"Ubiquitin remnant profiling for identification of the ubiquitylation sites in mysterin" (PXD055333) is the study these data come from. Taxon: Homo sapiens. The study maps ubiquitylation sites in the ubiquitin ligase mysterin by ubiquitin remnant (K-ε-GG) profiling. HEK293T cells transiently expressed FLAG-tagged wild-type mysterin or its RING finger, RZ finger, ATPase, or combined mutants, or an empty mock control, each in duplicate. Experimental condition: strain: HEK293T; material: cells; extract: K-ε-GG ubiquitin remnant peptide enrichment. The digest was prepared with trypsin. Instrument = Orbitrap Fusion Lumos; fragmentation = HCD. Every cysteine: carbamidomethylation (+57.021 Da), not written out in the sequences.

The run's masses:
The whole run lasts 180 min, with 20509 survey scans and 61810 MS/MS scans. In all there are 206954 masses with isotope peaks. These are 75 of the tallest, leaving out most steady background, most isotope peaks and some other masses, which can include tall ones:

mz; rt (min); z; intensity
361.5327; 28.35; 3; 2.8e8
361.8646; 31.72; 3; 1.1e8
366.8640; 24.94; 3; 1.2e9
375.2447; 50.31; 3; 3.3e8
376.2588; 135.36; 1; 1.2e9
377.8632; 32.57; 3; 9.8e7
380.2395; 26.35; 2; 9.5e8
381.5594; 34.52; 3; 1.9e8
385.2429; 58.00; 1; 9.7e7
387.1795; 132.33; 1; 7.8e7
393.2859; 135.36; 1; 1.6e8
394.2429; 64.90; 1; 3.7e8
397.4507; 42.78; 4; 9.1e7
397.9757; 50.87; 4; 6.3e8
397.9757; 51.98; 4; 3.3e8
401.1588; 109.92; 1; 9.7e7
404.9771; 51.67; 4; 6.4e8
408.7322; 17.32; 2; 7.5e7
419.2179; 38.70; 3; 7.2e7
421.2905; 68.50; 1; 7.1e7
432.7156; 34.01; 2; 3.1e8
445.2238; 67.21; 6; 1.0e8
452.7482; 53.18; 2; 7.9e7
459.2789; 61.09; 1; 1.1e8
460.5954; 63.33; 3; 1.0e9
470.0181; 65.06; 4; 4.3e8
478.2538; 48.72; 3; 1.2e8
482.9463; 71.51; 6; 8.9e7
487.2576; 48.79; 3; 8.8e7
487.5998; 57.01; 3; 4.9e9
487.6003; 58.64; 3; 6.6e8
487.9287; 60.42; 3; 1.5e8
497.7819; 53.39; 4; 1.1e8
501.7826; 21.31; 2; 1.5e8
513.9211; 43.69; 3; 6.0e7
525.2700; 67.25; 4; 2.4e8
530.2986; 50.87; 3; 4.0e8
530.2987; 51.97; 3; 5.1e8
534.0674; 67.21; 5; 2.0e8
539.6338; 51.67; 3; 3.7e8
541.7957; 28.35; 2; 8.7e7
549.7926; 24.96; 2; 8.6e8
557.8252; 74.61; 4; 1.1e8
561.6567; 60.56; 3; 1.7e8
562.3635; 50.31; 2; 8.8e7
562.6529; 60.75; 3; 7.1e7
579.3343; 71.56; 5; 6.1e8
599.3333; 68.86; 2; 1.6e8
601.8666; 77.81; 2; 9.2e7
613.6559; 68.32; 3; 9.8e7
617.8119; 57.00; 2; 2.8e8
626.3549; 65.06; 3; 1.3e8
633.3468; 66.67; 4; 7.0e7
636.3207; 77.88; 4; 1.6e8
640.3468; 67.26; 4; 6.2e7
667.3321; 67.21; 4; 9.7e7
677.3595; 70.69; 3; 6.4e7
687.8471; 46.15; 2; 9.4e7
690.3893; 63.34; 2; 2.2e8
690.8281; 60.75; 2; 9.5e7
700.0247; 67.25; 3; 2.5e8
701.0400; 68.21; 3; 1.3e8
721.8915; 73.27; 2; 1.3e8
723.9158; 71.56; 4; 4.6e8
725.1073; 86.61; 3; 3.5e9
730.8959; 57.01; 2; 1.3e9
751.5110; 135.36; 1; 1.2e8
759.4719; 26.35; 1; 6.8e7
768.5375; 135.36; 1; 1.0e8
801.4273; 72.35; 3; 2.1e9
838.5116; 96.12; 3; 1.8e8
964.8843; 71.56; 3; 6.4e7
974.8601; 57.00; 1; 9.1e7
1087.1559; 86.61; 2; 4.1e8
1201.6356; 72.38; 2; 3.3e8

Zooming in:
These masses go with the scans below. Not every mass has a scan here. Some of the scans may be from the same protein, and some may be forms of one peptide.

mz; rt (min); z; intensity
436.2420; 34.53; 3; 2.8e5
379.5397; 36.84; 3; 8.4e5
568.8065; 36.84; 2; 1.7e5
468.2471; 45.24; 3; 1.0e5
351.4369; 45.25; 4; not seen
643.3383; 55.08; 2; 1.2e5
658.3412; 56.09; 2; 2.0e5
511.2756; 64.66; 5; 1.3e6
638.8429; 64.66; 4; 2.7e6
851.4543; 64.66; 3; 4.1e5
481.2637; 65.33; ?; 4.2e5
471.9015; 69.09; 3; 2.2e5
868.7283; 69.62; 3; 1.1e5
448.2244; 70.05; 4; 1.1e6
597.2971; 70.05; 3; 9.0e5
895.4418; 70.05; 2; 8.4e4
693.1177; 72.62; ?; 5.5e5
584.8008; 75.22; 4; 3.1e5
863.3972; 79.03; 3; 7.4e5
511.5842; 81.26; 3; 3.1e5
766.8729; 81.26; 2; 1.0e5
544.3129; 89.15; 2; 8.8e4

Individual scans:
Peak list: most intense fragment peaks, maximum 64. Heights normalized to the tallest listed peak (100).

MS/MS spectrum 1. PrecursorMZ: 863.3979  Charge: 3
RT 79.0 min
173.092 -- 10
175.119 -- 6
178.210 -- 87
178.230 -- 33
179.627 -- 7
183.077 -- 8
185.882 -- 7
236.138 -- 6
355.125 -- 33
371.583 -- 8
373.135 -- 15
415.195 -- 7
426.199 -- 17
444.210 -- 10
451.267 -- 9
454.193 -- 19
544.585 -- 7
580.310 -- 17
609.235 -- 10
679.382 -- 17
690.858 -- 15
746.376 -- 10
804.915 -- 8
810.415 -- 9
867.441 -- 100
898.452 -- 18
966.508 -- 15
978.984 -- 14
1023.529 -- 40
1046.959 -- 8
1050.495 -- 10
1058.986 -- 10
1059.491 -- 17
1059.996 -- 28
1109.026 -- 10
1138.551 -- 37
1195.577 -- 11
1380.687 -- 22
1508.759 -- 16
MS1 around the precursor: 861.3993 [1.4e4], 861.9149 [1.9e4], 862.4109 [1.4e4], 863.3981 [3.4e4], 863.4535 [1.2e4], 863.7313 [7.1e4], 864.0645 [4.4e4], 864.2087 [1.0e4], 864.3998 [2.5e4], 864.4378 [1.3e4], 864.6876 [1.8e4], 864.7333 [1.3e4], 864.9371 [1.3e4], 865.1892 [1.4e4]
Peptide candidates:
* EAGDVCYADVQK[GG]DGVGMVEYLR - firm, 99%
Protein: Serine/arginine-rich splicing factor 9 (SRSF9, Q13242)
Identified fragments:
173.092 -- 10 a2
175.119 -- 6 y1
178.210 -- 87 ?
178.230 -- 33 ?
179.627 -- 7 ?
183.077 -- 8 b2-H2O
185.882 -- 7 ?
236.138 -- 6 ?
355.125 -- 33 b4-H2O
371.583 -- 8 ?
373.135 -- 15 b4
415.195 -- 7 K[GG]DG internal
426.199 -- 17 ?
444.210 -- 10 ?
451.267 -- 9 y3
454.193 -- 19 b5-H2O
544.585 -- 7 ?
580.310 -- 17 y4
609.235 -- 10 ?
679.382 -- 17 y5
690.858 -- 15 y11^2
746.376 -- 10 y12-NH3^2
804.915 -- 8 ?
810.415 -- 9 y6
867.441 -- 100 y7
898.452 -- 18 ?
966.508 -- 15 y8
978.984 -- 14 y16^2
1023.529 -- 40 y9
1046.959 -- 8 ?
1050.495 -- 10 y17-NH3^2
1058.986 -- 10 y17^2
1059.491 -- 17 y17^2 isotope
1059.996 -- 28 y17^2 2nd isotope
1109.026 -- 10 ?
1138.551 -- 37 y10
1195.577 -- 11 ?
1380.687 -- 22 y11
1508.759 -- 16 y12

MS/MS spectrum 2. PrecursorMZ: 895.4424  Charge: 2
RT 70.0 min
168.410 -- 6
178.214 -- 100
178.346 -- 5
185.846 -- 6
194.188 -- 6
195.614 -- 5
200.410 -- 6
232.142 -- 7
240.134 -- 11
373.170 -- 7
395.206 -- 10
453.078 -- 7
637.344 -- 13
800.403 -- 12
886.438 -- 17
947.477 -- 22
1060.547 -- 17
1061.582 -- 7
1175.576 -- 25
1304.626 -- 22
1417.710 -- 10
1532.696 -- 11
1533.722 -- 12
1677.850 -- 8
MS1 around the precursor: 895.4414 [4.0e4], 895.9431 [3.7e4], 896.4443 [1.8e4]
Peptide candidates:
* EKDLEDLFYK[GG]YGR - firm, 99%
Protein: Serine/arginine-rich splicing factor 9 (SRSF9, Q13242)
Identified fragments:
168.410 -- 6 ?
178.214 -- 100 ?
178.346 -- 5 ?
185.846 -- 6 ?
194.188 -- 6 ?
195.614 -- 5 ?
200.410 -- 6 ?
232.142 -- 7 y2
240.134 -- 11 b2-H2O
373.170 -- 7 b3
395.206 -- 10 y3
453.078 -- 7 ?
637.344 -- 13 y4
800.403 -- 12 y5
886.438 -- 17 prec-H2O^2
947.477 -- 22 y6
1060.547 -- 17 y7
1061.582 -- 7 ?
1175.576 -- 25 y8
1304.626 -- 22 y9
1417.710 -- 10 y10
1532.696 -- 11 ?
1533.722 -- 12 ?
1677.850 -- 8 ?

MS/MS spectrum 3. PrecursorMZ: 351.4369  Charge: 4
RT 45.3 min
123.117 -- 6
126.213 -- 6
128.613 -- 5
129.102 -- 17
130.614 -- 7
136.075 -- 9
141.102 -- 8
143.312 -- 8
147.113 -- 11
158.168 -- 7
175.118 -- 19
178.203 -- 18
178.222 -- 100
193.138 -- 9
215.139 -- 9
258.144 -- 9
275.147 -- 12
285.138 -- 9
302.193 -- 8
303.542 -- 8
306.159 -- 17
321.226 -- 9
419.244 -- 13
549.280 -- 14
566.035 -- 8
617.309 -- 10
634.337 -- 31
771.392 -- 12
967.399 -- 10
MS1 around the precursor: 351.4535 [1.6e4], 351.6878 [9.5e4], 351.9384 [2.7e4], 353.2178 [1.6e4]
Peptide candidates:
* IEK[GG]FHSQLMR - firm, 99%
Protein: Signal recognition particle 9 kDa protein (SRP9, P49458)
Identified fragments:
123.117 -- 6 ?
126.213 -- 6 ?
128.613 -- 5 ?
129.102 -- 17 ?
130.614 -- 7 ?
136.075 -- 9 ?
141.102 -- 8 ?
143.312 -- 8 ?
147.113 -- 11 ?
158.168 -- 7 ?
175.118 -- 19 y1
178.203 -- 18 ?
178.222 -- 100 ?
193.138 -- 9 ?
215.139 -- 9 a2
258.144 -- 9 ?
275.147 -- 12 ?
285.138 -- 9 ?
302.193 -- 8 ?
303.542 -- 8 ?
306.159 -- 17 y2
321.226 -- 9 ?
419.244 -- 13 y3
549.280 -- 14 ?
566.035 -- 8 ?
617.309 -- 10 y5-NH3
634.337 -- 31 y5
771.392 -- 12 y6
967.399 -- 10 ?

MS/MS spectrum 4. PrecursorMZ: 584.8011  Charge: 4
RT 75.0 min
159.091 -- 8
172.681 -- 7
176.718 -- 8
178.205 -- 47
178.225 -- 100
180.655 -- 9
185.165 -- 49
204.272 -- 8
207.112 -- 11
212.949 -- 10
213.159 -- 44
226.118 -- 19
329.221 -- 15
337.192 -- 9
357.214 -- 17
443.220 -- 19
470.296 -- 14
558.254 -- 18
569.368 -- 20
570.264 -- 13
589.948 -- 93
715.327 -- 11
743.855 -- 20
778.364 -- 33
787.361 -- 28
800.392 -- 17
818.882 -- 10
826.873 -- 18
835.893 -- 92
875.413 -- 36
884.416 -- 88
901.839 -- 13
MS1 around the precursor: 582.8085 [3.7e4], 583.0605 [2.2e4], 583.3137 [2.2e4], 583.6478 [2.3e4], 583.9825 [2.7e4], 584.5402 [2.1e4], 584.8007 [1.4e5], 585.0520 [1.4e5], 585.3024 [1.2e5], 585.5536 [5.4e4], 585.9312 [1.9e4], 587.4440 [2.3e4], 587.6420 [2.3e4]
Peptide candidates:
* VLVSGLPPSGSWQDLK[GG]DHMR - good, 90%
Protein: Serine/arginine-rich splicing factor 9 (SRSF9, Q13242)
Identified fragments:
159.091 -- 8 imm. W
172.681 -- 7 ?
176.718 -- 8 ?
178.205 -- 47 ?
178.225 -- 100 ?
180.655 -- 9 ?
185.165 -- 49 a2
204.272 -- 8 ?
207.112 -- 11 ?
212.949 -- 10 ?
213.159 -- 44 b2
226.118 -- 19 ?
329.221 -- 15 ?
337.192 -- 9 ?
357.214 -- 17 LVSG internal
443.220 -- 19 y3
470.296 -- 14 ?
558.254 -- 18 y4
569.368 -- 20 b6
570.264 -- 13 y8-NH3^2
589.948 -- 93 y14^3
715.327 -- 11 y10^2
743.855 -- 20 y11^2
778.364 -- 33 y12-H2O^2
787.361 -- 28 y12^2
800.392 -- 17 y5
818.882 -- 10 ?
826.873 -- 18 y13-H2O^2
835.893 -- 92 y13^2
875.413 -- 36 y14-H2O^2
884.416 -- 88 y14^2
901.839 -- 13 ?

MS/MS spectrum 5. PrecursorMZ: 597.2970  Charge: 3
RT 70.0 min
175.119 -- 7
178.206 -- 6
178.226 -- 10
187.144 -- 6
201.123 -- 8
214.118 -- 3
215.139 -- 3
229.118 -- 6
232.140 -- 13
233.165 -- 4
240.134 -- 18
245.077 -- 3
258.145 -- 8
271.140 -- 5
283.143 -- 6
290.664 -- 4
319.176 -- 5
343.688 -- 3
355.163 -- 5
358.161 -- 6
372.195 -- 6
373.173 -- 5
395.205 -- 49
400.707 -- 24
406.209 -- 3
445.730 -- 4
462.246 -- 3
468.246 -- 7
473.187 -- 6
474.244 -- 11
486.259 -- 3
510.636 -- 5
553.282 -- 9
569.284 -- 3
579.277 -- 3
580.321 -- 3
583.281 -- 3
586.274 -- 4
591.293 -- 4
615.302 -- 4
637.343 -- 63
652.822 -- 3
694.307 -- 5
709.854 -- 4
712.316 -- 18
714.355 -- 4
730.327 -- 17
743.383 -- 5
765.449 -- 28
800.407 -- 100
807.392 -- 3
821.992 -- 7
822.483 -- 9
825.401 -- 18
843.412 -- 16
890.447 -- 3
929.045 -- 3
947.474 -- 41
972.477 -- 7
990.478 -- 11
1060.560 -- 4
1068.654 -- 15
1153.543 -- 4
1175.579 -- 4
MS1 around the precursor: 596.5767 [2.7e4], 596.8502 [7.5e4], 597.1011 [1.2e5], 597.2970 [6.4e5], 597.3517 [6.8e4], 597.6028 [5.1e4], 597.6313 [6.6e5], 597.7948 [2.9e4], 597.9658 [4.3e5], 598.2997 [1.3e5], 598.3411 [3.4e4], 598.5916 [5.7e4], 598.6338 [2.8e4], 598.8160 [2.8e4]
Same neutral mass as scan 2, in a different charge state and at about the same time. Recurring here: that scan's b3, y2, y3, y4, y5, y6, y7 and y8.
Peptide candidates:
* EKDLEDLFYK[GG]YGR - firm, 99%
Protein: Serine/arginine-rich splicing factor 9 (SRSF9, Q13242)
Identified fragments:
175.119 -- 7 y1
178.206 -- 6 ?
178.226 -- 10 ?
187.144 -- 6 ?
201.123 -- 8 DL-CO internal
214.118 -- 3 ?
215.139 -- 3 ?
229.118 -- 6 DL internal
232.140 -- 13 y2
233.165 -- 4 ?
240.134 -- 18 b2-H2O
245.077 -- 3 ED internal
258.145 -- 8 b2
271.140 -- 5 ?
283.143 -- 6 ?
290.664 -- 4 ?
319.176 -- 5 y4^2
343.688 -- 3 ?
355.163 -- 5 b3-H2O
358.161 -- 6 DLE internal
372.195 -- 6 ?
373.173 -- 5 b3
395.205 -- 49 y3
400.707 -- 24 y5^2
406.209 -- 3 YK[GG] internal
445.730 -- 4 ?
462.246 -- 3 ?
468.246 -- 7 b4-H2O
473.187 -- 6 DLED internal
474.244 -- 11 y6^2
486.259 -- 3 b4
510.636 -- 5 ?
553.282 -- 9 FYK[GG] internal
569.284 -- 3 ?
579.277 -- 3 ?
580.321 -- 3 ?
583.281 -- 3 ?
586.274 -- 4 ?
591.293 -- 4 prec-H2O^3
615.302 -- 4 b5
637.343 -- 63 y4
652.822 -- 3 y9^2
694.307 -- 5 ?
709.854 -- 4 ?
712.316 -- 18 b6-H2O
714.355 -- 4 ?
730.327 -- 17 b6
743.383 -- 5 ?
765.449 -- 28 ?
800.407 -- 100 y5
807.392 -- 3 ?
821.992 -- 7 ?
822.483 -- 9 ?
825.401 -- 18 b7-H2O
843.412 -- 16 b7
890.447 -- 3 ?
929.045 -- 3 ?
947.474 -- 41 y6
972.477 -- 7 b8-H2O
990.478 -- 11 b8
1060.560 -- 4 y7
1068.654 -- 15 ?
1153.543 -- 4 b9
1175.579 -- 4 y8

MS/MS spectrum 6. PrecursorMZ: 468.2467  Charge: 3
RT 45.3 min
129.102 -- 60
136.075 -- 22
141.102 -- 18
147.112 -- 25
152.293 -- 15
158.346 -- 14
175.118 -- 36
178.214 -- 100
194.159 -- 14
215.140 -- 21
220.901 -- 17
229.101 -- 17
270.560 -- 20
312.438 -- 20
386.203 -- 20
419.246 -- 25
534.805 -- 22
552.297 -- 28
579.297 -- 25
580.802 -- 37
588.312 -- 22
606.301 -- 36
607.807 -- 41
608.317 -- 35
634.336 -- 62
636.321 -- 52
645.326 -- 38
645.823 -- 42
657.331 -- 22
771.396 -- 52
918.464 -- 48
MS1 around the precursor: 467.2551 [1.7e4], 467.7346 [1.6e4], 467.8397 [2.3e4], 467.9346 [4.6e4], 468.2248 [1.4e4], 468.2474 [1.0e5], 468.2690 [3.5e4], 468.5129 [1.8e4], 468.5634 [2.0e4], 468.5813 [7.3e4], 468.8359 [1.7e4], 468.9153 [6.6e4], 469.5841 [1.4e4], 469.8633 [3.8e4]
Same neutral mass as scan 3, in a different charge state and at about the same time. Shared peaks include that scan's y1, y3, y5 and y6.
Peptide candidates:
* IEK[GG]FHSQLMR - firm, 99%
Protein: Signal recognition particle 9 kDa protein (SRP9, P49458)
Identified fragments:
129.102 -- 60 ?
136.075 -- 22 ?
141.102 -- 18 ?
147.112 -- 25 ?
152.293 -- 15 ?
158.346 -- 14 ?
175.118 -- 36 y1
178.214 -- 100 ?
194.159 -- 14 ?
215.140 -- 21 a2
220.901 -- 17 ?
229.101 -- 17 ?
270.560 -- 20 ?
312.438 -- 20 ?
386.203 -- 20 y6^2
419.246 -- 25 y3
534.805 -- 22 ?
552.297 -- 28 ?
579.297 -- 25 ?
580.802 -- 37 y8^2
588.312 -- 22 ?
606.301 -- 36 b9-NH3^2
607.807 -- 41 ?
608.317 -- 35 ?
634.336 -- 62 y5
636.321 -- 52 y9-H2O^2
645.326 -- 38 y9^2
645.823 -- 42 y9^2 isotope
657.331 -- 22 ?
771.396 -- 52 y6
918.464 -- 48 y7

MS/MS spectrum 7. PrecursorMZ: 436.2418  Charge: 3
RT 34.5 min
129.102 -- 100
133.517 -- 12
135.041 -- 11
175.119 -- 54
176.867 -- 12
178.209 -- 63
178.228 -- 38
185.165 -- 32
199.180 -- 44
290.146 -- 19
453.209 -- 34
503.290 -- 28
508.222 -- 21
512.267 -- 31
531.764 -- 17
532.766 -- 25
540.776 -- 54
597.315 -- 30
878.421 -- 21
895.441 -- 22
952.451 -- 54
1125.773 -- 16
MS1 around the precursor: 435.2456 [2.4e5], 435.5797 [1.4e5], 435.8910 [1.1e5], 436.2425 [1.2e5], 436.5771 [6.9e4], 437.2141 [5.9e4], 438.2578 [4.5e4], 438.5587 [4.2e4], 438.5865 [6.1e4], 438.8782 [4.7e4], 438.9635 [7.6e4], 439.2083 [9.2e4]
Peptide candidates:
* LLKEQK[GG]YDR - good, 95%
Protein: NEDD8-activating enzyme E1 regulatory subunit (NAE1, Q13564)
Identified fragments:
129.102 -- 100 ?
133.517 -- 12 ?
135.041 -- 11 ?
175.119 -- 54 y1
176.867 -- 12 ?
178.209 -- 63 ?
178.228 -- 38 ?
185.165 -- 32 ?
199.180 -- 44 a2
290.146 -- 19 y2
453.209 -- 34 y3
503.290 -- 28 ?
508.222 -- 21 ?
512.267 -- 31 ?
531.764 -- 17 y7-H2O^2
532.766 -- 25 ?
540.776 -- 54 y7^2
597.315 -- 30 y8^2
878.421 -- 21 ?
895.441 -- 22 ?
952.451 -- 54 y6
1125.773 -- 16 ?

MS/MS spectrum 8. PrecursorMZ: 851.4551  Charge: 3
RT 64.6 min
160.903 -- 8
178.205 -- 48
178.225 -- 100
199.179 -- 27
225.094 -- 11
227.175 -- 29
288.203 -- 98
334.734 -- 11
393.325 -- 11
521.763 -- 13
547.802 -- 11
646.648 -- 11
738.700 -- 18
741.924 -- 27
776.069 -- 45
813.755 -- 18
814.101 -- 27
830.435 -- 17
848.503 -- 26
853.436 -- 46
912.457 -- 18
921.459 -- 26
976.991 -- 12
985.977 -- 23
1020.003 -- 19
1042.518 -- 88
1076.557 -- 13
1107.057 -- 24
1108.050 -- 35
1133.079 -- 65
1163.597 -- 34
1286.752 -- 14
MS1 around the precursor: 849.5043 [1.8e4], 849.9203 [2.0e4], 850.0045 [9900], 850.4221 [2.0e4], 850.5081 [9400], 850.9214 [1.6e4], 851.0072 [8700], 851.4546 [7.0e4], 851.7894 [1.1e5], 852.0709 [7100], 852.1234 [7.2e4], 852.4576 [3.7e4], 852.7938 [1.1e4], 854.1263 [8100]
Peptide candidates:
* IIIK[GG]EHPVIESHPDNALEDLR - good, 90%
Protein: NEDD8-activating enzyme E1 regulatory subunit (NAE1, Q13564)
Identified fragments:
160.903 -- 8 ?
178.205 -- 48 ?
178.225 -- 100 ?
199.179 -- 27 a2
225.094 -- 11 ?
227.175 -- 29 b2
288.203 -- 98 y2
334.734 -- 11 ?
393.325 -- 11 ?
521.763 -- 13 y9^2
547.802 -- 11 ?
646.648 -- 11 ?
738.700 -- 18 ?
741.924 -- 27 ?
776.069 -- 45 y19^3
813.755 -- 18 y20^3
814.101 -- 27 ?
830.435 -- 17 y7
848.503 -- 26 b6
853.436 -- 46 ?
912.457 -- 18 y16-H2O^2
921.459 -- 26 y16^2
976.991 -- 12 y17-H2O^2
985.977 -- 23 y17^2
1020.003 -- 19 ?
1042.518 -- 88 y9
1076.557 -- 13 ?
1107.057 -- 24 y18^2
1108.050 -- 35 ?
1133.079 -- 65 b19^2
1163.597 -- 34 y19^2
1286.752 -- 14 b10

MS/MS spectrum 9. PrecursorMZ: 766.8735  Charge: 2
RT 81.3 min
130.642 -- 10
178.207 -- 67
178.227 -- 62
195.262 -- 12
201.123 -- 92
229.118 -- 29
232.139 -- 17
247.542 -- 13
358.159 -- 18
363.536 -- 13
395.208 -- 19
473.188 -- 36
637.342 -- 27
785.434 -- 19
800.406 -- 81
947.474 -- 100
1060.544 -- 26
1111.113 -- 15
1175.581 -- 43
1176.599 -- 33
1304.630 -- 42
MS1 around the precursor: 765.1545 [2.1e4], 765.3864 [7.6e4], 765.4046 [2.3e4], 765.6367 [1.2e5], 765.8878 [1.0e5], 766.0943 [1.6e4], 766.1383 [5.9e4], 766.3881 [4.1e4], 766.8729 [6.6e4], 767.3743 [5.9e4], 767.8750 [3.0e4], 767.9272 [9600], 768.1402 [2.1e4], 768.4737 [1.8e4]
Against scan 5, the neutral mass is about 257.14 Da lighter. Shared peaks include that scan's y2, y3, y4, y5, y6, y7 and y8. Moved by the same mass: that scan's b4 to 229.118 (b2 here), b5 to 358.159 (b3 here), b6 to 473.188 (b4 here).
Peptide candidates:
* DLEDLFYK[GG]YGR - firm, 99%
Protein: Serine/arginine-rich splicing factor 9 (SRSF9, Q13242)
Identified fragments:
130.642 -- 10 ?
178.207 -- 67 ?
178.227 -- 62 ?
195.262 -- 12 ?
201.123 -- 92 a2
229.118 -- 29 b2
232.139 -- 17 y2
247.542 -- 13 ?
358.159 -- 18 b3
363.536 -- 13 ?
395.208 -- 19 y3
473.188 -- 36 b4
637.342 -- 27 y4
785.434 -- 19 ?
800.406 -- 81 y5
947.474 -- 100 y6
1060.544 -- 26 y7
1111.113 -- 15 ?
1175.581 -- 43 y8
1176.599 -- 33 ?
1304.630 -- 42 y9

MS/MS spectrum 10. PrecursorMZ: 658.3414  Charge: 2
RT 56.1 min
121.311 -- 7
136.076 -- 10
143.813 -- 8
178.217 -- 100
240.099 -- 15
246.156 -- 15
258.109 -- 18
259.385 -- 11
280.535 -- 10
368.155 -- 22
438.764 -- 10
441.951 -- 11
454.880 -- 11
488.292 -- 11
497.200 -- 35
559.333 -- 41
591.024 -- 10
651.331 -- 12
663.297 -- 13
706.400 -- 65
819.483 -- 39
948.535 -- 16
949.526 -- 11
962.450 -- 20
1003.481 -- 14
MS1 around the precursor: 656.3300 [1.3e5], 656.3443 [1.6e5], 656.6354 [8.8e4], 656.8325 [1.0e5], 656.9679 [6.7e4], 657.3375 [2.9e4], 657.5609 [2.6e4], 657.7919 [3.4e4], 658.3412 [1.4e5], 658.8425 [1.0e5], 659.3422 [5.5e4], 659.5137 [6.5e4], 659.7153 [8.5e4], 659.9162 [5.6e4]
Peptide candidates:
* [Gln->pyro-Glu]-QQQELFAK[GG]AR - firm, 99%
Protein: Protein Dr1 (DR1, Q01658)
Identified fragments:
121.311 -- 7 ?
136.076 -- 10 ?
143.813 -- 8 ?
178.217 -- 100 ?
240.099 -- 15 b2
246.156 -- 15 y2
258.109 -- 18 QE internal
259.385 -- 11 ?
280.535 -- 10 ?
368.155 -- 22 b3
438.764 -- 10 ?
441.951 -- 11 ?
454.880 -- 11 ?
488.292 -- 11 y3
497.200 -- 35 b4
559.333 -- 41 y4
591.024 -- 10 ?
651.331 -- 12 ?
663.297 -- 13 ?
706.400 -- 65 y5
819.483 -- 39 y6
948.535 -- 16 y7
949.526 -- 11 ?
962.450 -- 20 ?
1003.481 -- 14 ?

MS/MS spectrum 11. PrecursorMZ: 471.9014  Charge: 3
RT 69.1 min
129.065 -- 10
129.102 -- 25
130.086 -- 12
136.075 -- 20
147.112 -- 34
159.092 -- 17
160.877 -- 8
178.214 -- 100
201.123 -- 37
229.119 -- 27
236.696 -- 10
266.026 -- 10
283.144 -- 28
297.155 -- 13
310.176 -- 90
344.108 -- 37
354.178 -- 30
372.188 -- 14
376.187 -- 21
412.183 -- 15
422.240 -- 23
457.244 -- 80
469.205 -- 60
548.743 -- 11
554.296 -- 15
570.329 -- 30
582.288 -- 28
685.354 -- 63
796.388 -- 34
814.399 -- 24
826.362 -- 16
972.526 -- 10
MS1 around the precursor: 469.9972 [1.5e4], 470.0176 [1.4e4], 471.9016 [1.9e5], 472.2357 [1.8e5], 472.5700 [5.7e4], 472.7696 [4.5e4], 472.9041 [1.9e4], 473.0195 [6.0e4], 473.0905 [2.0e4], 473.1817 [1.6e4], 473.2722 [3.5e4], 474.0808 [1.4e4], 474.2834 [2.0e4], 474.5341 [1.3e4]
Peptide candidates:
* EK[GG]DLEDLFYK - firm, 99%
Protein: Serine/arginine-rich splicing factor 9 (SRSF9, Q13242)
Identified fragments:
129.065 -- 10 ?
129.102 -- 25 y1-H2O
130.086 -- 12 y1-NH3
136.075 -- 20 imm. Y
147.112 -- 34 y1
159.092 -- 17 ?
160.877 -- 8 ?
178.214 -- 100 ?
201.123 -- 37 DL-CO internal
229.119 -- 27 DL internal
236.696 -- 10 ?
266.026 -- 10 ?
283.144 -- 28 ?
297.155 -- 13 ?
310.176 -- 90 y2
344.108 -- 37 ?
354.178 -- 30 b2-H2O
372.188 -- 14 b2
376.187 -- 21 DLF internal
412.183 -- 15 ?
422.240 -- 23 ?
457.244 -- 80 y3
469.205 -- 60 b3-H2O
548.743 -- 11 ?
554.296 -- 15 ?
570.329 -- 30 y4
582.288 -- 28 b4-H2O
685.354 -- 63 y5
796.388 -- 34 y6-H2O
814.399 -- 24 y6
826.362 -- 16 b6-H2O
972.526 -- 10 ?

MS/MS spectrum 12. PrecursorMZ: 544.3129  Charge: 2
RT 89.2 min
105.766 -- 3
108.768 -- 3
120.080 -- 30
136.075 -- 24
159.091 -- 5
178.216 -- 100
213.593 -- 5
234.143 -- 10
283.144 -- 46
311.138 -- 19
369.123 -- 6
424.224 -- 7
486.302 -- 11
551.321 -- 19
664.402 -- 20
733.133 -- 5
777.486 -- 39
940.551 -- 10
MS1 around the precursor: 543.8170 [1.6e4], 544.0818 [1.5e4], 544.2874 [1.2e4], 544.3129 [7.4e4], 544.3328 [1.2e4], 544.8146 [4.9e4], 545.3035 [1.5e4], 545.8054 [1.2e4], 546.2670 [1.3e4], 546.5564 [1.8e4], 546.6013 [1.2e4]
Peptide candidates:
* FYLLFGISK - firm, 99%
Protein: Neurofibromin (NF1, P21359)
Identified fragments:
105.766 -- 3 ?
108.768 -- 3 ?
120.080 -- 30 imm. F
136.075 -- 24 imm. Y
159.091 -- 5 ?
178.216 -- 100 ?
213.593 -- 5 ?
234.143 -- 10 y2
283.144 -- 46 a2
311.138 -- 19 b2
369.123 -- 6 ?
424.224 -- 7 b3
486.302 -- 11 ?
551.321 -- 19 y5
664.402 -- 20 y6
733.133 -- 5 ?
777.486 -- 39 y7
940.551 -- 10 y8

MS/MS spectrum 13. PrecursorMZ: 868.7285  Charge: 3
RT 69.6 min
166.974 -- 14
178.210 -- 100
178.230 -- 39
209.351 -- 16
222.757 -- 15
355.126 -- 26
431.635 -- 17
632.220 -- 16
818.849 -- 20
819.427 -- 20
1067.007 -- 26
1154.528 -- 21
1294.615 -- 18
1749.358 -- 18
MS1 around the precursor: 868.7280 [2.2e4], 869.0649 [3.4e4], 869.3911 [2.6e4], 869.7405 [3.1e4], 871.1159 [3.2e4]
Peptide candidates:
* EAGDVCYADVQK[GG]DGVGM[Oxidation]VEYLR - tentative, 60%
Protein: Serine/arginine-rich splicing factor 9 (SRSF9, Q13242), if the peptide is right
Identified fragments:
166.974 -- 14 ?
178.210 -- 100 ?
178.230 -- 39 ?
209.351 -- 16 ?
222.757 -- 15 ?
355.126 -- 26 b4-H2O
431.635 -- 17 ?
632.220 -- 16 ?
818.849 -- 20 ?
819.427 -- 20 ?
1067.007 -- 26 y17^2
1154.528 -- 21 y10
1294.615 -- 18 ?
1749.358 -- 18 ?

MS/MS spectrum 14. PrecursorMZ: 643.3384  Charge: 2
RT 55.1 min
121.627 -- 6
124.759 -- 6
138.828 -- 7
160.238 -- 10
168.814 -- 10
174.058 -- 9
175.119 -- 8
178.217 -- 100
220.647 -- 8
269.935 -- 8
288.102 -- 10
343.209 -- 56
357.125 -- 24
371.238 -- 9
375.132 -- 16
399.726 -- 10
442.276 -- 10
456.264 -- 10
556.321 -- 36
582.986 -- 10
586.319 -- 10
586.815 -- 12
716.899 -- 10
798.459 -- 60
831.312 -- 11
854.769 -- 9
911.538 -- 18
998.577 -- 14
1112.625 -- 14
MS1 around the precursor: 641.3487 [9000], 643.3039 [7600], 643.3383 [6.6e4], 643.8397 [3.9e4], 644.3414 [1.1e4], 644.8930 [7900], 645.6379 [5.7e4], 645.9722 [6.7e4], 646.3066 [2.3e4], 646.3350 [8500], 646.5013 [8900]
Peptide candidates:
* [Acetyl]-MNSIK[GG]NVPAR - firm, 99%
Protein: Huntingtin-interacting protein 1-related protein (HIP1R, O75146)
Identified fragments:
121.627 -- 6 ?
124.759 -- 6 ?
138.828 -- 7 ?
160.238 -- 10 ?
168.814 -- 10 ?
174.058 -- 9 b1
175.119 -- 8 y1
178.217 -- 100 ?
220.647 -- 8 ?
269.935 -- 8 ?
288.102 -- 10 b2
343.209 -- 56 y3
357.125 -- 24 b3-H2O
371.238 -- 9 ?
375.132 -- 16 b3
399.726 -- 10 ?
442.276 -- 10 y4
456.264 -- 10 ?
556.321 -- 36 y5
582.986 -- 10 ?
586.319 -- 10 ?
586.815 -- 12 ?
716.899 -- 10 ?
798.459 -- 60 y6
831.312 -- 11 ?
854.769 -- 9 ?
911.538 -- 18 y7
998.577 -- 14 y8
1112.625 -- 14 y9

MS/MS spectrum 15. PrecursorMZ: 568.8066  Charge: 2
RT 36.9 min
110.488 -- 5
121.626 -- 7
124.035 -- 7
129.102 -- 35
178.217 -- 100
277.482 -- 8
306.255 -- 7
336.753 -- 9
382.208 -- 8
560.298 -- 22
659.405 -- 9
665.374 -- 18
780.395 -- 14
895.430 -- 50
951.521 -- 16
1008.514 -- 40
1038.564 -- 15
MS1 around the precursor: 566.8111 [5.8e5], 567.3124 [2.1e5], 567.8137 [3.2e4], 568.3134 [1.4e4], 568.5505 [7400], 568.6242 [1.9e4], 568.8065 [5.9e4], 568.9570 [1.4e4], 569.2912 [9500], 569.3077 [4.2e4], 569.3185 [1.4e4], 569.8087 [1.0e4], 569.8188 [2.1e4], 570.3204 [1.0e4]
Peptide candidates:
* KLDDTK[GG]FR - firm, 99%
Protein: Serine/arginine-rich splicing factor 9 (SRSF9, Q13242)
Identified fragments:
110.488 -- 5 ?
121.626 -- 7 ?
124.035 -- 7 ?
129.102 -- 35 ?
178.217 -- 100 ?
277.482 -- 8 ?
306.255 -- 7 ?
336.753 -- 9 ?
382.208 -- 8 ?
560.298 -- 22 prec-NH3^2
659.405 -- 9 ?
665.374 -- 18 y4
780.395 -- 14 y5
895.430 -- 50 y6
951.521 -- 16 ?
1008.514 -- 40 y7
1038.564 -- 15 ?

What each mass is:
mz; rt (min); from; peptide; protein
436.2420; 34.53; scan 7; LLKEQK[GG]YDR; NAE1
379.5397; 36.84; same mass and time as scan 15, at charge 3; KLDDTK[GG]FR; SRSF9
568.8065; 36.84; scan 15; KLDDTK[GG]FR; SRSF9
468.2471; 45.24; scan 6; IEK[GG]FHSQLMR; SRP9
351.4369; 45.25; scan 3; IEK[GG]FHSQLMR; SRP9
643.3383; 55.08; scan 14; [Acetyl]-MNSIK[GG]NVPAR; HIP1R
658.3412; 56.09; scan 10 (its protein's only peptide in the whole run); [Gln->pyro-Glu]-QQQELFAK[GG]AR; DR1 (rests on one peptide)
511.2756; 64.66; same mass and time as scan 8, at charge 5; IIIK[GG]EHPVIESHPDNALEDLR; NAE1
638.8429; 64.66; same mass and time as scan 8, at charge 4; IIIK[GG]EHPVIESHPDNALEDLR; NAE1
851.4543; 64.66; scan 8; IIIK[GG]EHPVIESHPDNALEDLR; NAE1
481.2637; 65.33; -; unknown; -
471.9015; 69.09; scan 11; EK[GG]DLEDLFYK; SRSF9
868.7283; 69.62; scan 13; EAGDVCYADVQK[GG]DGVGM[Oxidation]VEYLR (uncertain); SRSF9, if the peptide is right
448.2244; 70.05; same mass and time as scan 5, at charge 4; EKDLEDLFYK[GG]YGR; SRSF9
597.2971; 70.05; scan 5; EKDLEDLFYK[GG]YGR; SRSF9
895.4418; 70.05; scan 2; EKDLEDLFYK[GG]YGR; SRSF9
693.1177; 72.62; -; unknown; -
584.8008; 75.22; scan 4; VLVSGLPPSGSWQDLK[GG]DHMR; SRSF9
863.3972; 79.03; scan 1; EAGDVCYADVQK[GG]DGVGMVEYLR; SRSF9
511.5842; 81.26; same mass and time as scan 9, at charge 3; DLEDLFYK[GG]YGR; SRSF9
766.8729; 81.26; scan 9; DLEDLFYK[GG]YGR; SRSF9
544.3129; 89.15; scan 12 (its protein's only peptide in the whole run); FYLLFGISK; NF1 (rests on one peptide)

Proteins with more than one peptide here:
- Scans 1, 2, 4, 5, 9, 11 and 15: 6 peptides of Serine/arginine-rich splicing factor 9 (SRSF9, Q13242). These scans cover residues 27-39, 113-154 and 164-171 of its 221 residues. Scan 13 may belong here too.
- Scans 7 and 8: 2 peptides of NEDD8-activating enzyme E1 regulatory subunit (NAE1, Q13564). These scans cover residues 7-15 and 164-184 of its 534 residues.